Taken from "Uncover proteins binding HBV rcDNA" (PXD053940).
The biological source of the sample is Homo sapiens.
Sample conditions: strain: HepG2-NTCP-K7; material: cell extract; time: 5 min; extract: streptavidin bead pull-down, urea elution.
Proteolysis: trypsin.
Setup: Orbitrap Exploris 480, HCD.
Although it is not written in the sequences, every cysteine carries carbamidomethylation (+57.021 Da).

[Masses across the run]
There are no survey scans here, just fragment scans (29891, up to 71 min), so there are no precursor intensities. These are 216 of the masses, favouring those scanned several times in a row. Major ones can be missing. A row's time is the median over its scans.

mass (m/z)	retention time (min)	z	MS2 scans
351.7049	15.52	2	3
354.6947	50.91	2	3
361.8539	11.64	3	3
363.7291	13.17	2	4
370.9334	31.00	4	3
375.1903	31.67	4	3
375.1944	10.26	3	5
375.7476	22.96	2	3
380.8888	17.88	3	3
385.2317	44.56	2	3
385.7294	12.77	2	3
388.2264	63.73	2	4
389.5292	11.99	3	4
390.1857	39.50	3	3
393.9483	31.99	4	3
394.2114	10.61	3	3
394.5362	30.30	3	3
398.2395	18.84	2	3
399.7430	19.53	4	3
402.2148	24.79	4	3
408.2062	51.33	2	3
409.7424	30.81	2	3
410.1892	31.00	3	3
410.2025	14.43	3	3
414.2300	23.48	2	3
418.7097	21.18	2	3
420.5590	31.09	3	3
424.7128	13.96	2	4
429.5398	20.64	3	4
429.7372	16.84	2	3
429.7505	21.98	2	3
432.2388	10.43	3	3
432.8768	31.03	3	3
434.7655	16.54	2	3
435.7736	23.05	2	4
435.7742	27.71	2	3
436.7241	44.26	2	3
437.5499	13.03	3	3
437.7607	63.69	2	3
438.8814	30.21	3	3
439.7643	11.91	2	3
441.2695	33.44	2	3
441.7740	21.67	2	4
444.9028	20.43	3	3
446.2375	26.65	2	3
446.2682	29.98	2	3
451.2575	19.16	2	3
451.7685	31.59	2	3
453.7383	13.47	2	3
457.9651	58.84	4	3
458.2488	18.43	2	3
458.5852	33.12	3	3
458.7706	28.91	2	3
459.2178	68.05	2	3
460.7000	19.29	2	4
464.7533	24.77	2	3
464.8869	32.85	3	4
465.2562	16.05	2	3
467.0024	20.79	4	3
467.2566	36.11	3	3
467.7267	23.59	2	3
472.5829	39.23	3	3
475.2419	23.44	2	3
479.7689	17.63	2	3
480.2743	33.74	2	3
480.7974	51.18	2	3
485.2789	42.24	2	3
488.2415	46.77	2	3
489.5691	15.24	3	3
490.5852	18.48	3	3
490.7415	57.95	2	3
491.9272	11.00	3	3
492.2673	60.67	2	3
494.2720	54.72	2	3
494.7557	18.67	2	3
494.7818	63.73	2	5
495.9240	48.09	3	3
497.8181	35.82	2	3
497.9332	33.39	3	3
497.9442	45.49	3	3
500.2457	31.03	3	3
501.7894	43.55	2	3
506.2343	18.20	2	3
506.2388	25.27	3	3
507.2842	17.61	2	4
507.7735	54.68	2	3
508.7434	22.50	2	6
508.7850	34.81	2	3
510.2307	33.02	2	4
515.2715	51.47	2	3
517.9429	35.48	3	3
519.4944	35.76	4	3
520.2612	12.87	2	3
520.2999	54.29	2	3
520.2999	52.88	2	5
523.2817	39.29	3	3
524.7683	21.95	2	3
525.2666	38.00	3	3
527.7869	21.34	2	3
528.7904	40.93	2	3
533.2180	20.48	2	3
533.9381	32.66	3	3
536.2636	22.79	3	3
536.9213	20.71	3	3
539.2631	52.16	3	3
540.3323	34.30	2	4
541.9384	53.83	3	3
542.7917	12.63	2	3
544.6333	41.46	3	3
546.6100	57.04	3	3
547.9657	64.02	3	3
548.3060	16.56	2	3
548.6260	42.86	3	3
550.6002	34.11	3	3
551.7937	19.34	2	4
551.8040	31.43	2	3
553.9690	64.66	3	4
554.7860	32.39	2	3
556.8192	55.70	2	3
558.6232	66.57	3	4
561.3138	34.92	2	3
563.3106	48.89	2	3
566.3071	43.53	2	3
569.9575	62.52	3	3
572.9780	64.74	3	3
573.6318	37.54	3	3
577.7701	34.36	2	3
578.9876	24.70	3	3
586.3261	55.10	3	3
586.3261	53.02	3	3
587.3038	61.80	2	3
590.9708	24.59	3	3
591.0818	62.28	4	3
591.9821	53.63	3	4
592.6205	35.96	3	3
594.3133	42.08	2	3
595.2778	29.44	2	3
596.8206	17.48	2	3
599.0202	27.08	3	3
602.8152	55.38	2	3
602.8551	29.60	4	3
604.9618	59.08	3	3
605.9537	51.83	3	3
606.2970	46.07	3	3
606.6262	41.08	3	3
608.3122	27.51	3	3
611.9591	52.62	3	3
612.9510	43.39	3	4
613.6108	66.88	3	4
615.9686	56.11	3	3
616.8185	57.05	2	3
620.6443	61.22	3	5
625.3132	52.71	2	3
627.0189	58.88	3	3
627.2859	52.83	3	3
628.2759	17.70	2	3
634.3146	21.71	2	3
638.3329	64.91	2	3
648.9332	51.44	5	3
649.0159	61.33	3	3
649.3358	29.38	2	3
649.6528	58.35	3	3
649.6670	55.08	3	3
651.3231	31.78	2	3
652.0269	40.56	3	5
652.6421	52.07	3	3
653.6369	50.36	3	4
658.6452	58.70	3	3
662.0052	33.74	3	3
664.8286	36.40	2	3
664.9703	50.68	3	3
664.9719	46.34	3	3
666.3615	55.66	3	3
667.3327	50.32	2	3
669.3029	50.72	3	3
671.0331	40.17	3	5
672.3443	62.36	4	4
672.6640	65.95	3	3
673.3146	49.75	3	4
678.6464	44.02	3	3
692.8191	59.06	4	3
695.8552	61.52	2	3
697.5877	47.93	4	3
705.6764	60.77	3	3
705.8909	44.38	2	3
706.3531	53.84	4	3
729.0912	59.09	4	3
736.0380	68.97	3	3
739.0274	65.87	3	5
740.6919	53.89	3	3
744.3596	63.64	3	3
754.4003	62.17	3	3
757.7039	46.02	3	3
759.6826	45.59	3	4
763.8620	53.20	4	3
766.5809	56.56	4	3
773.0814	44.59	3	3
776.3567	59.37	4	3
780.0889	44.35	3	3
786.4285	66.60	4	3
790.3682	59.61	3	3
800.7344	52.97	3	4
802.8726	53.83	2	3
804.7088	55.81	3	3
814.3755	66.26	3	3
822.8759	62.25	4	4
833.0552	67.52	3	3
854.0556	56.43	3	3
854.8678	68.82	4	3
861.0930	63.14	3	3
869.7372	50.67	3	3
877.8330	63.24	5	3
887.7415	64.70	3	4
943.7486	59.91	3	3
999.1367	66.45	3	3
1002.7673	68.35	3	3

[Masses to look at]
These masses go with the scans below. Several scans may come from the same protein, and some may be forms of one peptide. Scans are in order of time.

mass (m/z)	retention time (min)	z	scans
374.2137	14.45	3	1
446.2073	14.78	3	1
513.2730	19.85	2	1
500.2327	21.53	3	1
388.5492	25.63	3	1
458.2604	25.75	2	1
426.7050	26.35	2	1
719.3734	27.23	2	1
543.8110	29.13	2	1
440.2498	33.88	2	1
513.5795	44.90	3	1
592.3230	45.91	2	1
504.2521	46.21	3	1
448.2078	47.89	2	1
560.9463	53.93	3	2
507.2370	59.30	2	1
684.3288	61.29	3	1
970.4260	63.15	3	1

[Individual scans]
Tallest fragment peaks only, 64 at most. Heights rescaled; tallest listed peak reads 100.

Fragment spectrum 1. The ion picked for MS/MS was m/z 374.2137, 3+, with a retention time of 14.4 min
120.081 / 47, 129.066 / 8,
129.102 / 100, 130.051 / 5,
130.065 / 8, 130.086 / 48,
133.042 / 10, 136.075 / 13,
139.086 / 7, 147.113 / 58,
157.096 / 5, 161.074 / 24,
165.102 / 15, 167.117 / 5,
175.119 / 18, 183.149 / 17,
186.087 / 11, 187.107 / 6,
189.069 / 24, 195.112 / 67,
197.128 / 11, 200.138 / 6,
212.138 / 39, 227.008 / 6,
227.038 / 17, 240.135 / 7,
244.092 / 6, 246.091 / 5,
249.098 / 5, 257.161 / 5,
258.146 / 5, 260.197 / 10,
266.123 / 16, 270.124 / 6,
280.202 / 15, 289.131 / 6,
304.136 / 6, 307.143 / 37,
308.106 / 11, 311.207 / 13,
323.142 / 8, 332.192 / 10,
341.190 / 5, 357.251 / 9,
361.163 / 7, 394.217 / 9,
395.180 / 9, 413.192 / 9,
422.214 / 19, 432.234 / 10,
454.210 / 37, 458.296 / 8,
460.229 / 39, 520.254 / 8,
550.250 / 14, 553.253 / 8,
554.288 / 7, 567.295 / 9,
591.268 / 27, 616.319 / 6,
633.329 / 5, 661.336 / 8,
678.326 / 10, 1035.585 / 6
Assigned peaks:
* 147.113 = y1 +K
* 260.197 = y2 +I
* 357.251 = y3 +P
* 458.296 = y4 +T
* 413.192 = b3 +HFQ
* 550.250 = b4 +H
* 129.102 = y1-H2O
* 130.086 = y1-NH3
* 395.180 = b3-H2O
* 422.214 = b7-H2O++
* 120.081 = imm(F)
Peptide call: HFQHLTPIK, 95%

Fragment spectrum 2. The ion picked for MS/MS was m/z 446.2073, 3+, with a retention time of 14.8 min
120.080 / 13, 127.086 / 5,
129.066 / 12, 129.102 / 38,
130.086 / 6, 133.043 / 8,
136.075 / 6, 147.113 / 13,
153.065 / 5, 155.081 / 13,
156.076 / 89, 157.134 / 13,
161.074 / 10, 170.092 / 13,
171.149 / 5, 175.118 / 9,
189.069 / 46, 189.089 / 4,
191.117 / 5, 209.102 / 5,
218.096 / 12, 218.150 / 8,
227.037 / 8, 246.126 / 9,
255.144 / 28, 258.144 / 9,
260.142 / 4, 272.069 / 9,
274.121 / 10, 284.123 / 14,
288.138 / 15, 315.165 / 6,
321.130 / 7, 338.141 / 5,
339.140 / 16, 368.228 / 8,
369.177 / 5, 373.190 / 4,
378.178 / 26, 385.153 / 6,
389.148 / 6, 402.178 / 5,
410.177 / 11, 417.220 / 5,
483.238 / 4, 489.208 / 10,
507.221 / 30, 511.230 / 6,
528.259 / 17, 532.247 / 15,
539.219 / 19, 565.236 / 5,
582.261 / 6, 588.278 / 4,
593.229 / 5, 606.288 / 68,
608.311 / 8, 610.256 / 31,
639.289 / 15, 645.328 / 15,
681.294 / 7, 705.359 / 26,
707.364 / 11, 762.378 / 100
Assigned peaks:
* 156.076 = y1 +H
* 255.144 = y2 +V
* 368.228 = y3 +L
* 528.259 = y4 +C
* 339.140 = b3 +SNH
* 410.177 = b4 +A
* 539.219 = b5 +E
* 610.256 = b6 +A
* 681.294 = b7 +A
* 639.289 = y5-NH3
* 321.130 = b3-H2O
* 593.229 = b6-NH3
* 582.261 = b11-H2O++
* 373.190 = internal CLV
* 402.178 = internal QCL
* 133.043 = imm(C(cam))
Peptide call: SNHAEAAQCLVH, 99%

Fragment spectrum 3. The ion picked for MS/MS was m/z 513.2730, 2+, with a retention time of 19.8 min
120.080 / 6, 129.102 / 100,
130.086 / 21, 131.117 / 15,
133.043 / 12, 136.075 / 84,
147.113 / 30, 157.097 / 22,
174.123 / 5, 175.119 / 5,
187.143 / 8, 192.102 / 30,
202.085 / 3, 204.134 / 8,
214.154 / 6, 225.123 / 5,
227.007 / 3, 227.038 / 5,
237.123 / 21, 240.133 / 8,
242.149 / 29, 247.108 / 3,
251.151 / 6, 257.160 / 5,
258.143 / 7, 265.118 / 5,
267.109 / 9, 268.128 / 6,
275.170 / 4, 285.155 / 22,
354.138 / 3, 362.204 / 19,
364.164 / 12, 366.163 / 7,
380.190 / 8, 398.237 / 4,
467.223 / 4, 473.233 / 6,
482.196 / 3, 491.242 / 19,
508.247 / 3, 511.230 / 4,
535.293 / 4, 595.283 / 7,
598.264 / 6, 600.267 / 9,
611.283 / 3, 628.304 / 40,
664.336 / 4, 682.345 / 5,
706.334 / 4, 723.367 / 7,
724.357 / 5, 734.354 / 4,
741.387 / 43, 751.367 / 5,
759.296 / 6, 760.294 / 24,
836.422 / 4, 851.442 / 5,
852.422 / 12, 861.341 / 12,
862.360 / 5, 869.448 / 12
Assigned peaks:
* 147.113 = y1 +K
* 275.170 = y2 +Q
* 362.204 = y3 +S
* 491.242 = y4 +E
* 628.304 = y5 +H
* 741.387 = y6 +L
* 869.448 = y7 +Q
* 157.097 = b1 +(+43.01)-L
* 285.155 = b2 +Q
* 398.237 = b3 +L
* 535.293 = b4 +H
* 664.336 = b5 +E
* 751.367 = b6 +S
* 130.086 = y1-NH3
* 258.143 = y2-NH3
* 473.233 = y4-H2O
* 237.123 = y4-H2O++
* 611.283 = y5-NH3
* 723.367 = y6-H2O
* 724.357 = y6-NH3
* 851.442 = y7-H2O
* 852.422 = y7-NH3
* 268.128 = b2-NH3
* 734.354 = b6-NH3
* 129.102 = a1
* 257.160 = a2
* 214.154 = internal QL-CO
* 242.149 = internal QL
* 251.151 = internal LH
* 267.109 = internal HE
* 354.138 = internal HES
* 380.190 = internal LHE
* 467.223 = internal LHES
* 482.196 = internal HESQ
* 508.247 = internal QLHE
Peptide call: (+43.01)-LQLHESQK, 85%

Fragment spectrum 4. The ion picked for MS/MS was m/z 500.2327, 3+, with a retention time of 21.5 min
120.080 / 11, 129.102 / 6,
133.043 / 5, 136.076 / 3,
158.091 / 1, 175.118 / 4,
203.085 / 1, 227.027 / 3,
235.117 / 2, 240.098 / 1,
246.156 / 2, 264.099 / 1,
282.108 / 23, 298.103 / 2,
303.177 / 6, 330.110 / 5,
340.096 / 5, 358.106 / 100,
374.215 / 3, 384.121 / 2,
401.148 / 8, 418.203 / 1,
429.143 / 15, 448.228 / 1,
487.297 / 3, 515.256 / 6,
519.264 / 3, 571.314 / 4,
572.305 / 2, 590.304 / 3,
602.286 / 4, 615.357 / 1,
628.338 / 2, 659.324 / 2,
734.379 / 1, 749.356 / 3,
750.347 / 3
Assigned peaks:
* 175.118 = y1 +R
* 246.156 = y2 +A
* 303.177 = y3 +G
* 418.203 = y4 +D
* 515.256 = y5 +P
* 602.286 = y6 +S
* 749.356 = y7 +F
* 235.117 = b2 +HP
* 448.228 = b4 +VN
* 519.264 = b5 +A
* 590.304 = b6 +A
* 158.091 = y1-NH3
* 120.080 = imm(F)
* 133.043 = imm(C(cam))
Peptide call: HPVNAACFSPDGAR, 99%

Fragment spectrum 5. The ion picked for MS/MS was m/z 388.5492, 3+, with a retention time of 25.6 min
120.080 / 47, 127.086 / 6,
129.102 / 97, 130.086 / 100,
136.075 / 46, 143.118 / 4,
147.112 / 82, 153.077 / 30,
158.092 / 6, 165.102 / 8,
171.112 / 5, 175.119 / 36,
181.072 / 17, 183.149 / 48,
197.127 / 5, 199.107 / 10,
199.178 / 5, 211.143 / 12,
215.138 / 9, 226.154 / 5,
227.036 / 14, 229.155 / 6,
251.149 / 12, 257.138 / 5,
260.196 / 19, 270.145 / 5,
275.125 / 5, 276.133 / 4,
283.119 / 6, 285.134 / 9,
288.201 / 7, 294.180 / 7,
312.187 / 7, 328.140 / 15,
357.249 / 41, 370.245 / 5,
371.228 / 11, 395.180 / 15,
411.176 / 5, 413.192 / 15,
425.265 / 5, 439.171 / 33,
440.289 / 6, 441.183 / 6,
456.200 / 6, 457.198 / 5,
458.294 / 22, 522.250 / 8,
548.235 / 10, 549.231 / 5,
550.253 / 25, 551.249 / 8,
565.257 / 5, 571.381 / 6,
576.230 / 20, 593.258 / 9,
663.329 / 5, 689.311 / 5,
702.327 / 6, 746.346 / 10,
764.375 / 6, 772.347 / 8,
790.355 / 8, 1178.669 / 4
Compared with scan 1, the neutral mass is about 43.01 Da heavier. The peaks in common include scan 1's y1, y2, y3 and y4. Moved by the same mass: scan 1's b3 to 456.200, b4 to 593.258.
Assigned peaks:
* 147.112 = y1 +K
* 260.196 = y2 +I
* 357.249 = y3 +P
* 458.294 = y4 +T
* 571.381 = y5 +L
* 181.072 = b1 +(+43.01)-H
* 328.140 = b2 +F
* 456.200 = b3 +Q
* 593.258 = b4 +H
* 129.102 = y1-H2O
* 130.086 = y1-NH3
* 440.289 = y4-H2O
* 439.171 = b3-NH3
* 576.230 = b4-NH3
* 689.311 = b5-NH3
* 790.355 = b6-NH3
* 153.077 = a1
* 171.112 = internal TP-CO
* 183.149 = internal PI-CO
* 197.127 = internal LT-H2O
* 199.107 = internal TP
* 211.143 = internal PI
* 215.138 = internal LT
* 251.149 = internal HL
* 276.133 = internal FQ
* 413.192 = internal FQH
* 120.080 = imm(F)
Peptide call: (+43.01)-HFQHLTPIK, 75%

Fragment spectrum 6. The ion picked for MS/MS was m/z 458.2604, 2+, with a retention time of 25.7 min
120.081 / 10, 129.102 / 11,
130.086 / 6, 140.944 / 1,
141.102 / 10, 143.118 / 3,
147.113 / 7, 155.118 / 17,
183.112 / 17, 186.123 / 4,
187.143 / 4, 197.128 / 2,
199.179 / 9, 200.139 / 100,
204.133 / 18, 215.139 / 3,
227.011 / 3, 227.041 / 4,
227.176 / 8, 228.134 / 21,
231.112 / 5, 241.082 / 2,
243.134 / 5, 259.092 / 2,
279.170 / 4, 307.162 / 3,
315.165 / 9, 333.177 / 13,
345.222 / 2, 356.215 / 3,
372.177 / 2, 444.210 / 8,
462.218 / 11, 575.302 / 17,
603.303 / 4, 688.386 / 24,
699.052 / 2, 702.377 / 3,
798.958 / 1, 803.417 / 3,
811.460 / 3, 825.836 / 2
Assigned peaks:
* 147.113 = y1 +K
* 204.133 = y2 +G
* 333.177 = y3 +E
* 462.218 = y4 +E
* 575.302 = y5 +L
* 688.386 = y6 +I
* 228.134 = b2 +NI
* 129.102 = y1-H2O
* 130.086 = y1-NH3
* 186.123 = y2-H2O
* 315.165 = y3-H2O
* 444.210 = y4-H2O
* 200.139 = a2
* 199.179 = internal II-CO
* 215.139 = internal LE-CO
* 227.176 = internal II
* 241.082 = internal EE-H2O
* 243.134 = internal LE
* 259.092 = internal EE
* 356.215 = internal ILE
* 372.177 = internal LEE
Peptide call: NIILEEGK, 99%

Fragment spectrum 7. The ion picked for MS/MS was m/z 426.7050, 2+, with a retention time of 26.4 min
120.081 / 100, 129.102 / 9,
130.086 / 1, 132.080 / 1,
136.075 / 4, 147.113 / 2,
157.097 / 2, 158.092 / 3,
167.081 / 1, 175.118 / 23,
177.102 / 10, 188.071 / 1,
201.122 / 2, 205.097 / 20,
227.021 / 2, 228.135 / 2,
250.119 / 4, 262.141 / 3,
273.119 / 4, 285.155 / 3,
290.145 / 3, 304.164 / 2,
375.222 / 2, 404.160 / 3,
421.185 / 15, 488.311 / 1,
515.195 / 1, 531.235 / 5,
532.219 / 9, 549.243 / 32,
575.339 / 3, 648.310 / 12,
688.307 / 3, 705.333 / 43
Assigned peaks:
* 175.118 = y1 +R
* 290.145 = y2 +D
* 421.185 = y3 +M
* 549.243 = y4 +Q
* 648.310 = y5 +V
* 705.333 = y6 +G
* 205.097 = b2 +FG
* 304.164 = b3 +V
* 158.092 = y1-NH3
* 273.119 = y2-NH3
* 404.160 = y3-NH3
* 531.235 = y4-H2O
* 532.219 = y4-NH3
* 688.307 = y6-NH3
* 177.102 = a2
* 129.102 = internal GV-CO
* 157.097 = internal GV
* 228.135 = internal VQ
* 285.155 = internal GVQ
* 120.081 = imm(F)
Peptide call: FGVQMDR, 99%

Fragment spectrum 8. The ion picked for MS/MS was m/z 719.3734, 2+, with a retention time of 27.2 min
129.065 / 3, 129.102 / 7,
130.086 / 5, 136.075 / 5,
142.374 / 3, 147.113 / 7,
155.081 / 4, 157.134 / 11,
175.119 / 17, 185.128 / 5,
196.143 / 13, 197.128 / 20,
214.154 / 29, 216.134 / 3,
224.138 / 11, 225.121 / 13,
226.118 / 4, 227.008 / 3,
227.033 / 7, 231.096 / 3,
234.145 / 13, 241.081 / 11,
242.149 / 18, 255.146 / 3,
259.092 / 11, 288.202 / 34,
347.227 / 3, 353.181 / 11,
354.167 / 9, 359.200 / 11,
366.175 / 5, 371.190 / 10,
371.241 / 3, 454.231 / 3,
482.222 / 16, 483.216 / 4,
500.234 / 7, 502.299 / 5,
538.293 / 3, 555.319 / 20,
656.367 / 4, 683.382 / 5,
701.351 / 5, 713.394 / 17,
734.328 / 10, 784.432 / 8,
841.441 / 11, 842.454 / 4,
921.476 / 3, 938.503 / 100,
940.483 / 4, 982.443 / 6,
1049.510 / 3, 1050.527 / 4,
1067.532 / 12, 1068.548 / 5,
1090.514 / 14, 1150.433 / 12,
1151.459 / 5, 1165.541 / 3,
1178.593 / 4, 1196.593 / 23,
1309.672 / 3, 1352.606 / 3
Assigned peaks:
* 175.119 = y1 +R
* 371.241 = y3 +PV
* 555.319 = y5 +PS
* 656.367 = y6 +T
* 713.394 = y7 +G
* 784.432 = y8 +A
* 841.441 = y9 +G
* 938.503 = y10 +P
* 1067.532 = y11 +E
* 1196.593 = y12 +E
* 1309.672 = y13 +L
* 242.149 = b2 +QL
* 371.190 = b3 +E
* 500.234 = b4 +E
* 538.293 = y5-NH3
* 921.476 = y10-NH3
* 1050.527 = y11-NH3
* 1178.593 = y12-H2O
* 224.138 = b2-H2O
* 225.121 = b2-NH3
* 353.181 = b3-H2O
* 354.167 = b3-NH3
* 482.222 = b4-H2O
* 483.216 = b4-NH3
* 1049.510 = b11-H2O
* 214.154 = a2
* 129.065 = internal GA
* 155.081 = internal PG
* 197.128 = internal PV
* 226.118 = internal PGA
* 231.096 = internal EE-CO
* 241.081 = internal EE-H2O
* 259.092 = internal EE
Peptide call: QLEEPGAGTPSPVR, 99%

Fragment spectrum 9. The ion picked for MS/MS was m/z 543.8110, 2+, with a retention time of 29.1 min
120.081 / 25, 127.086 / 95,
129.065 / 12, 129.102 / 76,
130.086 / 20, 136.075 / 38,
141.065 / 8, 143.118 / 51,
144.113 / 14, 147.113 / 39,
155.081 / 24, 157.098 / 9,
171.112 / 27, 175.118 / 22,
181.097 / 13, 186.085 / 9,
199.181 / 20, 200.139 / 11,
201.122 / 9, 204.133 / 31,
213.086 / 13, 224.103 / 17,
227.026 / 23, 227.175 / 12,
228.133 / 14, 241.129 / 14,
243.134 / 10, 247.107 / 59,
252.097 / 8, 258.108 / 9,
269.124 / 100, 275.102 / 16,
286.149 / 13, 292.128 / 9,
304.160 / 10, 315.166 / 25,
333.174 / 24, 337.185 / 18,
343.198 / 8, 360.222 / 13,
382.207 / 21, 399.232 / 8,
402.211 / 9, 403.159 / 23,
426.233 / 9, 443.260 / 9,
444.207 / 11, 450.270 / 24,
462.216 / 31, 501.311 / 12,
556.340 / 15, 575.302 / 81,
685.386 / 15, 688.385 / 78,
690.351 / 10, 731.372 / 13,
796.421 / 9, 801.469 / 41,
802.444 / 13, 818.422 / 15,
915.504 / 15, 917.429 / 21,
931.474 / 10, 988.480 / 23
Against scan 6, this peptide measures about 171.10 Da heavier. Recurring here: scan 6's y1, y2, y3, y4, y5 and y6. Moved by the same mass: scan 6's b2 to 399.232 (b3 here).
Assigned peaks:
* 147.113 = y1 +K
* 204.133 = y2 +G
* 333.174 = y3 +E
* 462.216 = y4 +E
* 575.302 = y5 +L
* 688.385 = y6 +I
* 801.469 = y7 +I
* 915.504 = y8 +N
* 286.149 = b2 +K(+43.01)N
* 399.232 = b3 +I
* 129.102 = y1-H2O
* 130.086 = y1-NH3
* 315.166 = y3-H2O
* 444.207 = y4-H2O
* 269.124 = b2-NH3
* 382.207 = b3-NH3
* 144.113 = a1
Peptide call: K(+43.01)NIILEEGK, 65%; or (+43.01)-KNIILEEGK, 25%
Localization is not certain.

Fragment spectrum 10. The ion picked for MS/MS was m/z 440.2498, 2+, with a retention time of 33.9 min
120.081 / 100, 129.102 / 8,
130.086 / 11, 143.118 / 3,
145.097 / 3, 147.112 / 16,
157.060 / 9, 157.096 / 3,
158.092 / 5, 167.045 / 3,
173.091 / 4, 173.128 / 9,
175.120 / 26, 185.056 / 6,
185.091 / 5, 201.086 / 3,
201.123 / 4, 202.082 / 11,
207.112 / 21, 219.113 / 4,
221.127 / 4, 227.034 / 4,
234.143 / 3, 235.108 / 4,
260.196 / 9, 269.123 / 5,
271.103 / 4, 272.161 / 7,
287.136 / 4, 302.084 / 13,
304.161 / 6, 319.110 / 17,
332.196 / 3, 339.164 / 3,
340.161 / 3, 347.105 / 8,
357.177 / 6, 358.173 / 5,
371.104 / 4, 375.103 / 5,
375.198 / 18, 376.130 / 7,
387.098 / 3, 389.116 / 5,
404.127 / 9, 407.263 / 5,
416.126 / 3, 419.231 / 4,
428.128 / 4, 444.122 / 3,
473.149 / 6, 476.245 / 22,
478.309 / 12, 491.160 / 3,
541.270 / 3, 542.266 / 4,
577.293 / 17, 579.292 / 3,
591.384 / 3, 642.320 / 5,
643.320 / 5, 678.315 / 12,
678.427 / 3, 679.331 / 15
Assigned peaks:
* 147.112 = y1 +K
* 260.196 = y2 +I
* 407.263 = y3 +F
* 478.309 = y4 +A
* 591.384 = y5 +L
* 202.082 = b2 +SN
* 129.102 = y1-H2O
* 130.086 = y1-NH3
* 185.056 = b2-NH3
* 271.103 = b3-H2O
* 272.161 = internal SLA
* 332.196 = internal LAF
* 419.231 = internal SLAF
* 120.081 = imm(F)
Peptide call: SNSLAFIK, 99%

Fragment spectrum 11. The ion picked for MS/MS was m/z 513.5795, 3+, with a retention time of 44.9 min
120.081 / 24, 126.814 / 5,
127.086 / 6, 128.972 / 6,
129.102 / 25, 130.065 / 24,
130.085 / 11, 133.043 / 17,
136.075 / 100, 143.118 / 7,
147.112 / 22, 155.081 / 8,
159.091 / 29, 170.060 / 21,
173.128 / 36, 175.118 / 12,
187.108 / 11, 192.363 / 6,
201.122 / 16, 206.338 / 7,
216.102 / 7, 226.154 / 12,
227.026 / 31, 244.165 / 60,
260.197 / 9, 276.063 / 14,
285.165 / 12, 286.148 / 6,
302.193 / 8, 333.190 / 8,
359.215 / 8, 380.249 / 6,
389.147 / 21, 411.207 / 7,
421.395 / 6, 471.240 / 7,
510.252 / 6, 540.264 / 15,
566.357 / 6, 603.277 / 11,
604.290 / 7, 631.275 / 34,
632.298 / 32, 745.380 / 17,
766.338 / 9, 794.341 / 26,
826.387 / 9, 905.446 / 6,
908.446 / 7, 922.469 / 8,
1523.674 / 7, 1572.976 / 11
Assigned peaks:
* 147.112 = y1 +K
* 244.165 = y2 +P
* 632.298 = y5 +CDL
* 745.380 = y6 +L
* 908.446 = y7 +Y
* 285.165 = b2 +RQ
* 471.240 = b3 +W
* 631.275 = b4 +C
* 794.341 = b5 +Y
* 129.102 = y1-H2O
* 130.085 = y1-NH3
* 226.154 = y2-H2O
* 603.277 = a4
* 766.338 = a5
* 276.063 = internal CD
* 389.147 = internal LCD
* 133.043 = imm(C(cam))
* 136.075 = imm(Y)
* 159.091 = imm(W)
Peptide call: RQWCYLCDLPK, 99%

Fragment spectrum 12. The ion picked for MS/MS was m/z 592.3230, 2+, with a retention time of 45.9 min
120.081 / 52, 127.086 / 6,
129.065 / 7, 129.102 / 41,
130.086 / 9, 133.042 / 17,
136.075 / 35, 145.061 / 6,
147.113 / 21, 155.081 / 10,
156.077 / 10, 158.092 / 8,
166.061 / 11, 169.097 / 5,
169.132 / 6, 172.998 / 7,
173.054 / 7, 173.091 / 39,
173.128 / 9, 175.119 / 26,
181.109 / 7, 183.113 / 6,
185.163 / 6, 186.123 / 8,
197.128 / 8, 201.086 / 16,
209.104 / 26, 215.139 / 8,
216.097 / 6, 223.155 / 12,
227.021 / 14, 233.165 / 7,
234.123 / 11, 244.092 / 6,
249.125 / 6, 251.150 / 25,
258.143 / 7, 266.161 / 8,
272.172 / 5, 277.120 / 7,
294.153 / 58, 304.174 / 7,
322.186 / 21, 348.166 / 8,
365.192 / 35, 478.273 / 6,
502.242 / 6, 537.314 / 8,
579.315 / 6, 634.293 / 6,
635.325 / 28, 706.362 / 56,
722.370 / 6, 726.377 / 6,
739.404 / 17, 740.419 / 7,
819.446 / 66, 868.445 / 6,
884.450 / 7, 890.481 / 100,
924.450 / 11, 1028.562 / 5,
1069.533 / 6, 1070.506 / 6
Assigned peaks:
* 175.119 = y1 +R
* 635.325 = y5
* 706.362 = y6 +A
* 819.446 = y7 +L
* 890.481 = y8 +A
* 294.153 = b2 +(+43.01)-LH
* 365.192 = b3 +A
* 478.273 = b4 +L
* 158.092 = y1-NH3
* 129.102 = a1
* 266.161 = a2
* 129.065 = internal AG
* 181.109 = internal HA-CO
* 209.104 = internal HA
* 322.186 = internal HAL
* 120.081 = imm(F)
Peptide call: (+43.01)-LHALAGFQQR, 75%

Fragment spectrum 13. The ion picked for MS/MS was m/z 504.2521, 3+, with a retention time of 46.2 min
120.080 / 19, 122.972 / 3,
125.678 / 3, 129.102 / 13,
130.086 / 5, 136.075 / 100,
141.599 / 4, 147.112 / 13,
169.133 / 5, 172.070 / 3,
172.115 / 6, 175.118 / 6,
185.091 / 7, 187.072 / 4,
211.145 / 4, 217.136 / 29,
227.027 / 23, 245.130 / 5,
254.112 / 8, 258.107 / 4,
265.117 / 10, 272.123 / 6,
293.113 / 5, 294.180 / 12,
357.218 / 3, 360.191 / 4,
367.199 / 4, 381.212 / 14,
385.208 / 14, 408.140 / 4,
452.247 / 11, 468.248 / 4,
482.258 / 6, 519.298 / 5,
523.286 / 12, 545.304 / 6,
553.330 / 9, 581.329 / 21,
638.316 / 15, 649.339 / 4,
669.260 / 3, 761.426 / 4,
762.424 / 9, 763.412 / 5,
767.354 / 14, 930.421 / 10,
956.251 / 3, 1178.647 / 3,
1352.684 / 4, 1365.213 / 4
Assigned peaks:
* 147.112 = y1 +K
* 294.180 = y2 +F
* 381.212 = y3 +S
* 452.247 = y4 +A
* 523.286 = y5 +A
* 638.316 = y6 +D
* 767.354 = y7 +E
* 930.421 = y8 +Y
* 211.145 = b2 +LP
* 385.208 = b4 +SS
* 482.258 = b5 +P
* 581.329 = b6 +V
* 129.102 = y1-H2O
* 130.086 = y1-NH3
* 367.199 = b4-H2O
* 553.330 = a6
* 185.091 = internal PS
* 187.072 = internal DA
* 254.112 = internal PSS-H2O
* 258.107 = internal DAA
* 265.117 = internal YE-CO
* 272.123 = internal PSS
* 293.113 = internal YE
* 360.191 = internal PVY
* 408.140 = internal YED
* 120.080 = imm(F)
* 136.075 = imm(Y)
Peptide call: LPSSPVYEDAASFK, 99%

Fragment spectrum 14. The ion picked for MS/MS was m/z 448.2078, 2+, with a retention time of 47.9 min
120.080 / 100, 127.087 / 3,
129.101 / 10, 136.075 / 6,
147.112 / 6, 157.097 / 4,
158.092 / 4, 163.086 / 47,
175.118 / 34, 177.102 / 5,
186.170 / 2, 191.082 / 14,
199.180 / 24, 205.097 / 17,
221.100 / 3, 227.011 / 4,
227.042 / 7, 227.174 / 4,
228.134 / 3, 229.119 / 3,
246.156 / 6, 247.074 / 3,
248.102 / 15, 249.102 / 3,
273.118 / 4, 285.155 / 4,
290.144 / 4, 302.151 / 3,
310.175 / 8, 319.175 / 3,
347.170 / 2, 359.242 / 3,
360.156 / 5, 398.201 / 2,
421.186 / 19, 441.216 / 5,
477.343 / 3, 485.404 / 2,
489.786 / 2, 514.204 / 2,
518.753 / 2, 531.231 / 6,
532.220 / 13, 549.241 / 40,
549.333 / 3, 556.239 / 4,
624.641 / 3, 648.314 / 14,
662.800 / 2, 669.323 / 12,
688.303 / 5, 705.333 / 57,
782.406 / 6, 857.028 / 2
Compared with scan 7, the neutral mass is about 43.01 Da heavier. Shared peaks include scan 7's y1, y2, y3, y4, y5 and y6. Moved by the same mass: scan 7's b2 to 248.102, b3 to 347.170.
Assigned peaks:
* 175.118 = y1 +R
* 290.144 = y2 +D
* 421.186 = y3 +M
* 549.241 = y4 +Q
* 648.314 = y5 +V
* 705.333 = y6 +G
* 191.082 = b1 +(+43.01)-F
* 248.102 = b2 +G
* 347.170 = b3 +V
* 158.092 = y1-NH3
* 273.118 = y2-NH3
* 531.231 = y4-H2O
* 532.220 = y4-NH3
* 688.303 = y6-NH3
* 163.086 = a1
* 319.175 = a3
* 129.101 = internal GV-CO
* 157.097 = internal GV
* 228.134 = internal VQ
* 247.074 = internal MD
* 285.155 = internal GVQ
* 120.080 = imm(F)
Peptide call: (+43.01)-FGVQMDR, 90%

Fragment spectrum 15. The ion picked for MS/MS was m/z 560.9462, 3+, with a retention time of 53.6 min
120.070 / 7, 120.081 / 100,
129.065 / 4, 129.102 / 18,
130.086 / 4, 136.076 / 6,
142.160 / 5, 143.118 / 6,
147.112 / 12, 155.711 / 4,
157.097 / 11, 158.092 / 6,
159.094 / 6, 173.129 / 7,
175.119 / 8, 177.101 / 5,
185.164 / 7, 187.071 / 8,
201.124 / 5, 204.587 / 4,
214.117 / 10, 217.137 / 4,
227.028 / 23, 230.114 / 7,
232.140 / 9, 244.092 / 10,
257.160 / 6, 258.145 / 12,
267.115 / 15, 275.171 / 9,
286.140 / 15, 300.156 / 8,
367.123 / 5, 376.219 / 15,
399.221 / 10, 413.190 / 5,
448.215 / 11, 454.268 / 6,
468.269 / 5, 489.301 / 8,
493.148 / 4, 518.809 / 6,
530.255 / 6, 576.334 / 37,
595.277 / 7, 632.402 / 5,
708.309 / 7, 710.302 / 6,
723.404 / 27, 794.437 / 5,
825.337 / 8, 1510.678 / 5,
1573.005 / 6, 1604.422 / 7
Assigned peaks:
* 147.112 = y1 +K
* 275.171 = y2 +Q
* 376.219 = y3 +T
* 489.301 = y4 +L
* 576.334 = y5 +S
* 723.404 = y6 +F
* 794.437 = y7 +A
* 157.097 = b2 +VG
* 286.140 = b3 +E
* 399.221 = b4 +L
* 530.255 = b5 +M
* 130.086 = y1-NH3
* 257.160 = y2-H2O
* 129.102 = a2
* 258.145 = a3
* 173.129 = internal SL-CO
* 187.071 = internal GE
* 201.124 = internal SL
* 230.114 = internal TQ
* 244.092 = internal DQ
* 300.156 = internal GEL
* 120.081 = imm(F)
Peptide call: VGELMDQNAFSLTQK, 99%
Further peaks fit a co-eluting peptide: HPNLDMFDDFSEGR/3 at m/z 560.58, with y1 175.119, y2 232.140, y4 448.215, y5 595.277, b6 708.309, y6 710.302, y7 825.337

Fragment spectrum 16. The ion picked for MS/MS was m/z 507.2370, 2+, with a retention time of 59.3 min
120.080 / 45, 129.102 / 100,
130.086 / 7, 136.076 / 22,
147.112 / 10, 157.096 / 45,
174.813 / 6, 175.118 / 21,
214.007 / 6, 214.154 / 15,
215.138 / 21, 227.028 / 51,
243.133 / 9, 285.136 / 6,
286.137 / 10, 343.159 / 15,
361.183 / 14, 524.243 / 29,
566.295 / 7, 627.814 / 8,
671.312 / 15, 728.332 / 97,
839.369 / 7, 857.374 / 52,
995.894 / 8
Assigned peaks:
* 175.118 = y1 +R
* 361.183 = y3 +GE
* 524.243 = y4 +Y
* 671.312 = y5 +F
* 728.332 = y6 +G
* 857.374 = y7 +E
* 157.096 = b1 +(+43.01)-L
* 286.137 = b2 +E
* 343.159 = b3 +G
* 129.102 = a1
* 120.080 = imm(F)
* 136.076 = imm(Y)
Peptide call: (+43.01)-LEGFYGER, 90%

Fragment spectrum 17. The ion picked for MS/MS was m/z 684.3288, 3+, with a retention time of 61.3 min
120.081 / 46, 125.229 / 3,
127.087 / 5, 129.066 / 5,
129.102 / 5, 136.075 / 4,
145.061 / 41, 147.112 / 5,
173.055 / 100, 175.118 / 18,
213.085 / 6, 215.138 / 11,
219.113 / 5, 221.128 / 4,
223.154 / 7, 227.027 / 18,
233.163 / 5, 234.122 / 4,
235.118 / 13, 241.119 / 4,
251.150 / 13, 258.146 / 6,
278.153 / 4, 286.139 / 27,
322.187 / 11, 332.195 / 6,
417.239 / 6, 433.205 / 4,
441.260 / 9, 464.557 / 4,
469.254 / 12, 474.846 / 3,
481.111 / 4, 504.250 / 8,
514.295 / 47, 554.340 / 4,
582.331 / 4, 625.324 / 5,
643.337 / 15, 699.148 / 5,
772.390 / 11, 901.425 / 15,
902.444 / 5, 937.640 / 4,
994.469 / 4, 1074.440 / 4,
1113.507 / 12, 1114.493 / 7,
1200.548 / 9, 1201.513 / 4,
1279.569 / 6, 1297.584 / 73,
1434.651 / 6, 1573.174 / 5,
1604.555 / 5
Assigned peaks:
* 175.118 = y1 +R
* 417.239 = y3 +IE
* 514.295 = y4 +P
* 643.337 = y5 +E
* 772.390 = y6 +E
* 901.425 = y7 +E
* 1113.507 = y9 +PD
* 1200.548 = y10 +S
* 1297.584 = y11 +P
* 1434.651 = y12 +H
* 173.055 = b1 +(+43.01)-E
* 286.139 = b2 +L
* 433.205 = b3 +F
* 504.250 = b4 +A
* 625.324 = y5-H2O
* 1279.569 = y11-H2O
* 145.061 = a1
* 258.146 = a2
* 213.085 = internal PD
* 219.113 = internal FA
* 223.154 = internal LH-CO
* 235.118 = internal HP
* 251.150 = internal LH
* 322.187 = internal ALH
* 332.195 = internal LFA
* 469.254 = internal FALH
* 120.081 = imm(F)
Peptide call: (+43.01)-ELFALHPSPDEEEPIER, 90%

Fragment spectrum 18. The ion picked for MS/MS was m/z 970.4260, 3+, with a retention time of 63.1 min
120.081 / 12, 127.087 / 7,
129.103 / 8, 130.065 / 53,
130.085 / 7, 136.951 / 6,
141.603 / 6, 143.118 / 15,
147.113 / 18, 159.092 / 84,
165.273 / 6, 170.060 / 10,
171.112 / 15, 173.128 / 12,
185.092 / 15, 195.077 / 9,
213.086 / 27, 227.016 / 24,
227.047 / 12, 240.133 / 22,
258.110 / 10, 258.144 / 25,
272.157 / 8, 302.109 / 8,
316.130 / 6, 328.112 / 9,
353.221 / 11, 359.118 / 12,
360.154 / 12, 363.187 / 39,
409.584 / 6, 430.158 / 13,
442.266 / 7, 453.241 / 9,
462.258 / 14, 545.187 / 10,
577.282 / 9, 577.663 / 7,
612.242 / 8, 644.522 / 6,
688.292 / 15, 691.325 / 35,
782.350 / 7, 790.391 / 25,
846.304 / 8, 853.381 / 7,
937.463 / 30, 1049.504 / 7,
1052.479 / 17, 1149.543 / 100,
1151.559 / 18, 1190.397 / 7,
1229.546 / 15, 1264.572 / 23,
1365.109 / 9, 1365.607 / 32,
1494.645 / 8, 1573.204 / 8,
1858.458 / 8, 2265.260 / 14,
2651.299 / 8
Assigned peaks:
* 147.113 = y1 +K
* 363.187 = y3 +SE
* 462.258 = y4 +V
* 577.282 = y5 +D
* 691.325 = y6 +N
* 790.391 = y7 +V
* 937.463 = y8 +F
* 1052.479 = y9 +D
* 1149.543 = y10 +P
* 1264.572 = y11 +D
* 1365.607 = y12 +T
* 1494.645 = y13 +E
* 171.112 = b2 +AV
* 258.144 = b3 +S
* 442.266 = b5 +IA
* 1229.546 = b13
* 129.103 = y1-H2O
* 130.085 = y1-NH3
* 240.133 = b3-H2O
* 353.221 = b4-H2O
* 143.118 = a2
* 185.092 = internal DP-CO
* 213.086 = internal DP
* 316.130 = internal WE
* 328.112 = internal DPD
* 359.118 = internal QDD
* 360.154 = internal PDF
* 430.158 = internal AQDD
* 688.292 = internal PDFVND
* 120.081 = imm(F)
* 159.092 = imm(W)
Peptide call: AVSIAQDDAGADDWETDPDFVNDVSEK, 99%

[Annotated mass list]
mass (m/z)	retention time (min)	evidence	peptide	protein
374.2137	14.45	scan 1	HFQHLTPIK	DDB2
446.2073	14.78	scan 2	SNHAEAAQCLVH	DOCK7
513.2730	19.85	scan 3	(+43.01)-LQLHESQK	CTTN
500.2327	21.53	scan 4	HPVNAACFSPDGAR	DDB2
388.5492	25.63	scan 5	(+43.01)-HFQHLTPIK (uncertain)	DDB2, if the peptide is right
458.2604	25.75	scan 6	NIILEEGK	CFL1
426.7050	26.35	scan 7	FGVQMDR	CTTN
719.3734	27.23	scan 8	QLEEPGAGTPSPVR	NSUN5 (or a close relative)
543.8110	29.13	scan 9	K(+43.01)NIILEEGK (site uncertain)	CFL1
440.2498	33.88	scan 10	SNSLAFIK	DYNC1H1
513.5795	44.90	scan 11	RQWCYLCDLPK	IRF2BP1
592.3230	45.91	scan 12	(+43.01)-LHALAGFQQR (uncertain)	NSUN5 (or a close relative), if the peptide is right
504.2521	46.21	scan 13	LPSSPVYEDAASFK	CTTN
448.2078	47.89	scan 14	(+43.01)-FGVQMDR	CTTN
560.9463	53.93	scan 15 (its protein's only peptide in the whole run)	VGELMDQNAFSLTQK	GTF2H5 (rests on one peptide)
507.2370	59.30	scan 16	(+43.01)-LEGFYGER	DOCK7
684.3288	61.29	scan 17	(+43.01)-ELFALHPSPDEEEPIER	DOCK7
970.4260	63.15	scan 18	AVSIAQDDAGADDWETDPDFVNDVSEK	CTTN

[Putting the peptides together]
- Scans 1 and 4: 2 peptides of DNA damage-binding protein 2 (DDB2, Q92466). These scans cover residues 289-302 and 333-341 of its 427 residues. Scan 5 may belong here too.
- Scans 2, 16 and 17: 3 peptides of Dedicator of cytokinesis protein 7 (DOCK7, Q96N67). These scans cover residues 234-250, 1702-1713 and 1877-1884 of its 2140 residues.
- Scans 3, 7, 13, 14 and 18: 4 peptides of Src substrate cortactin (CTTN, Q14247). These scans cover residues 9-35, 125-131, 256-263 and 415-428 of its 550 residues.
- Scans 6 and 9: 2 peptides of Cofilin-1 (CFL1, P23528). These scans cover residues 45-53 of its 166 residues.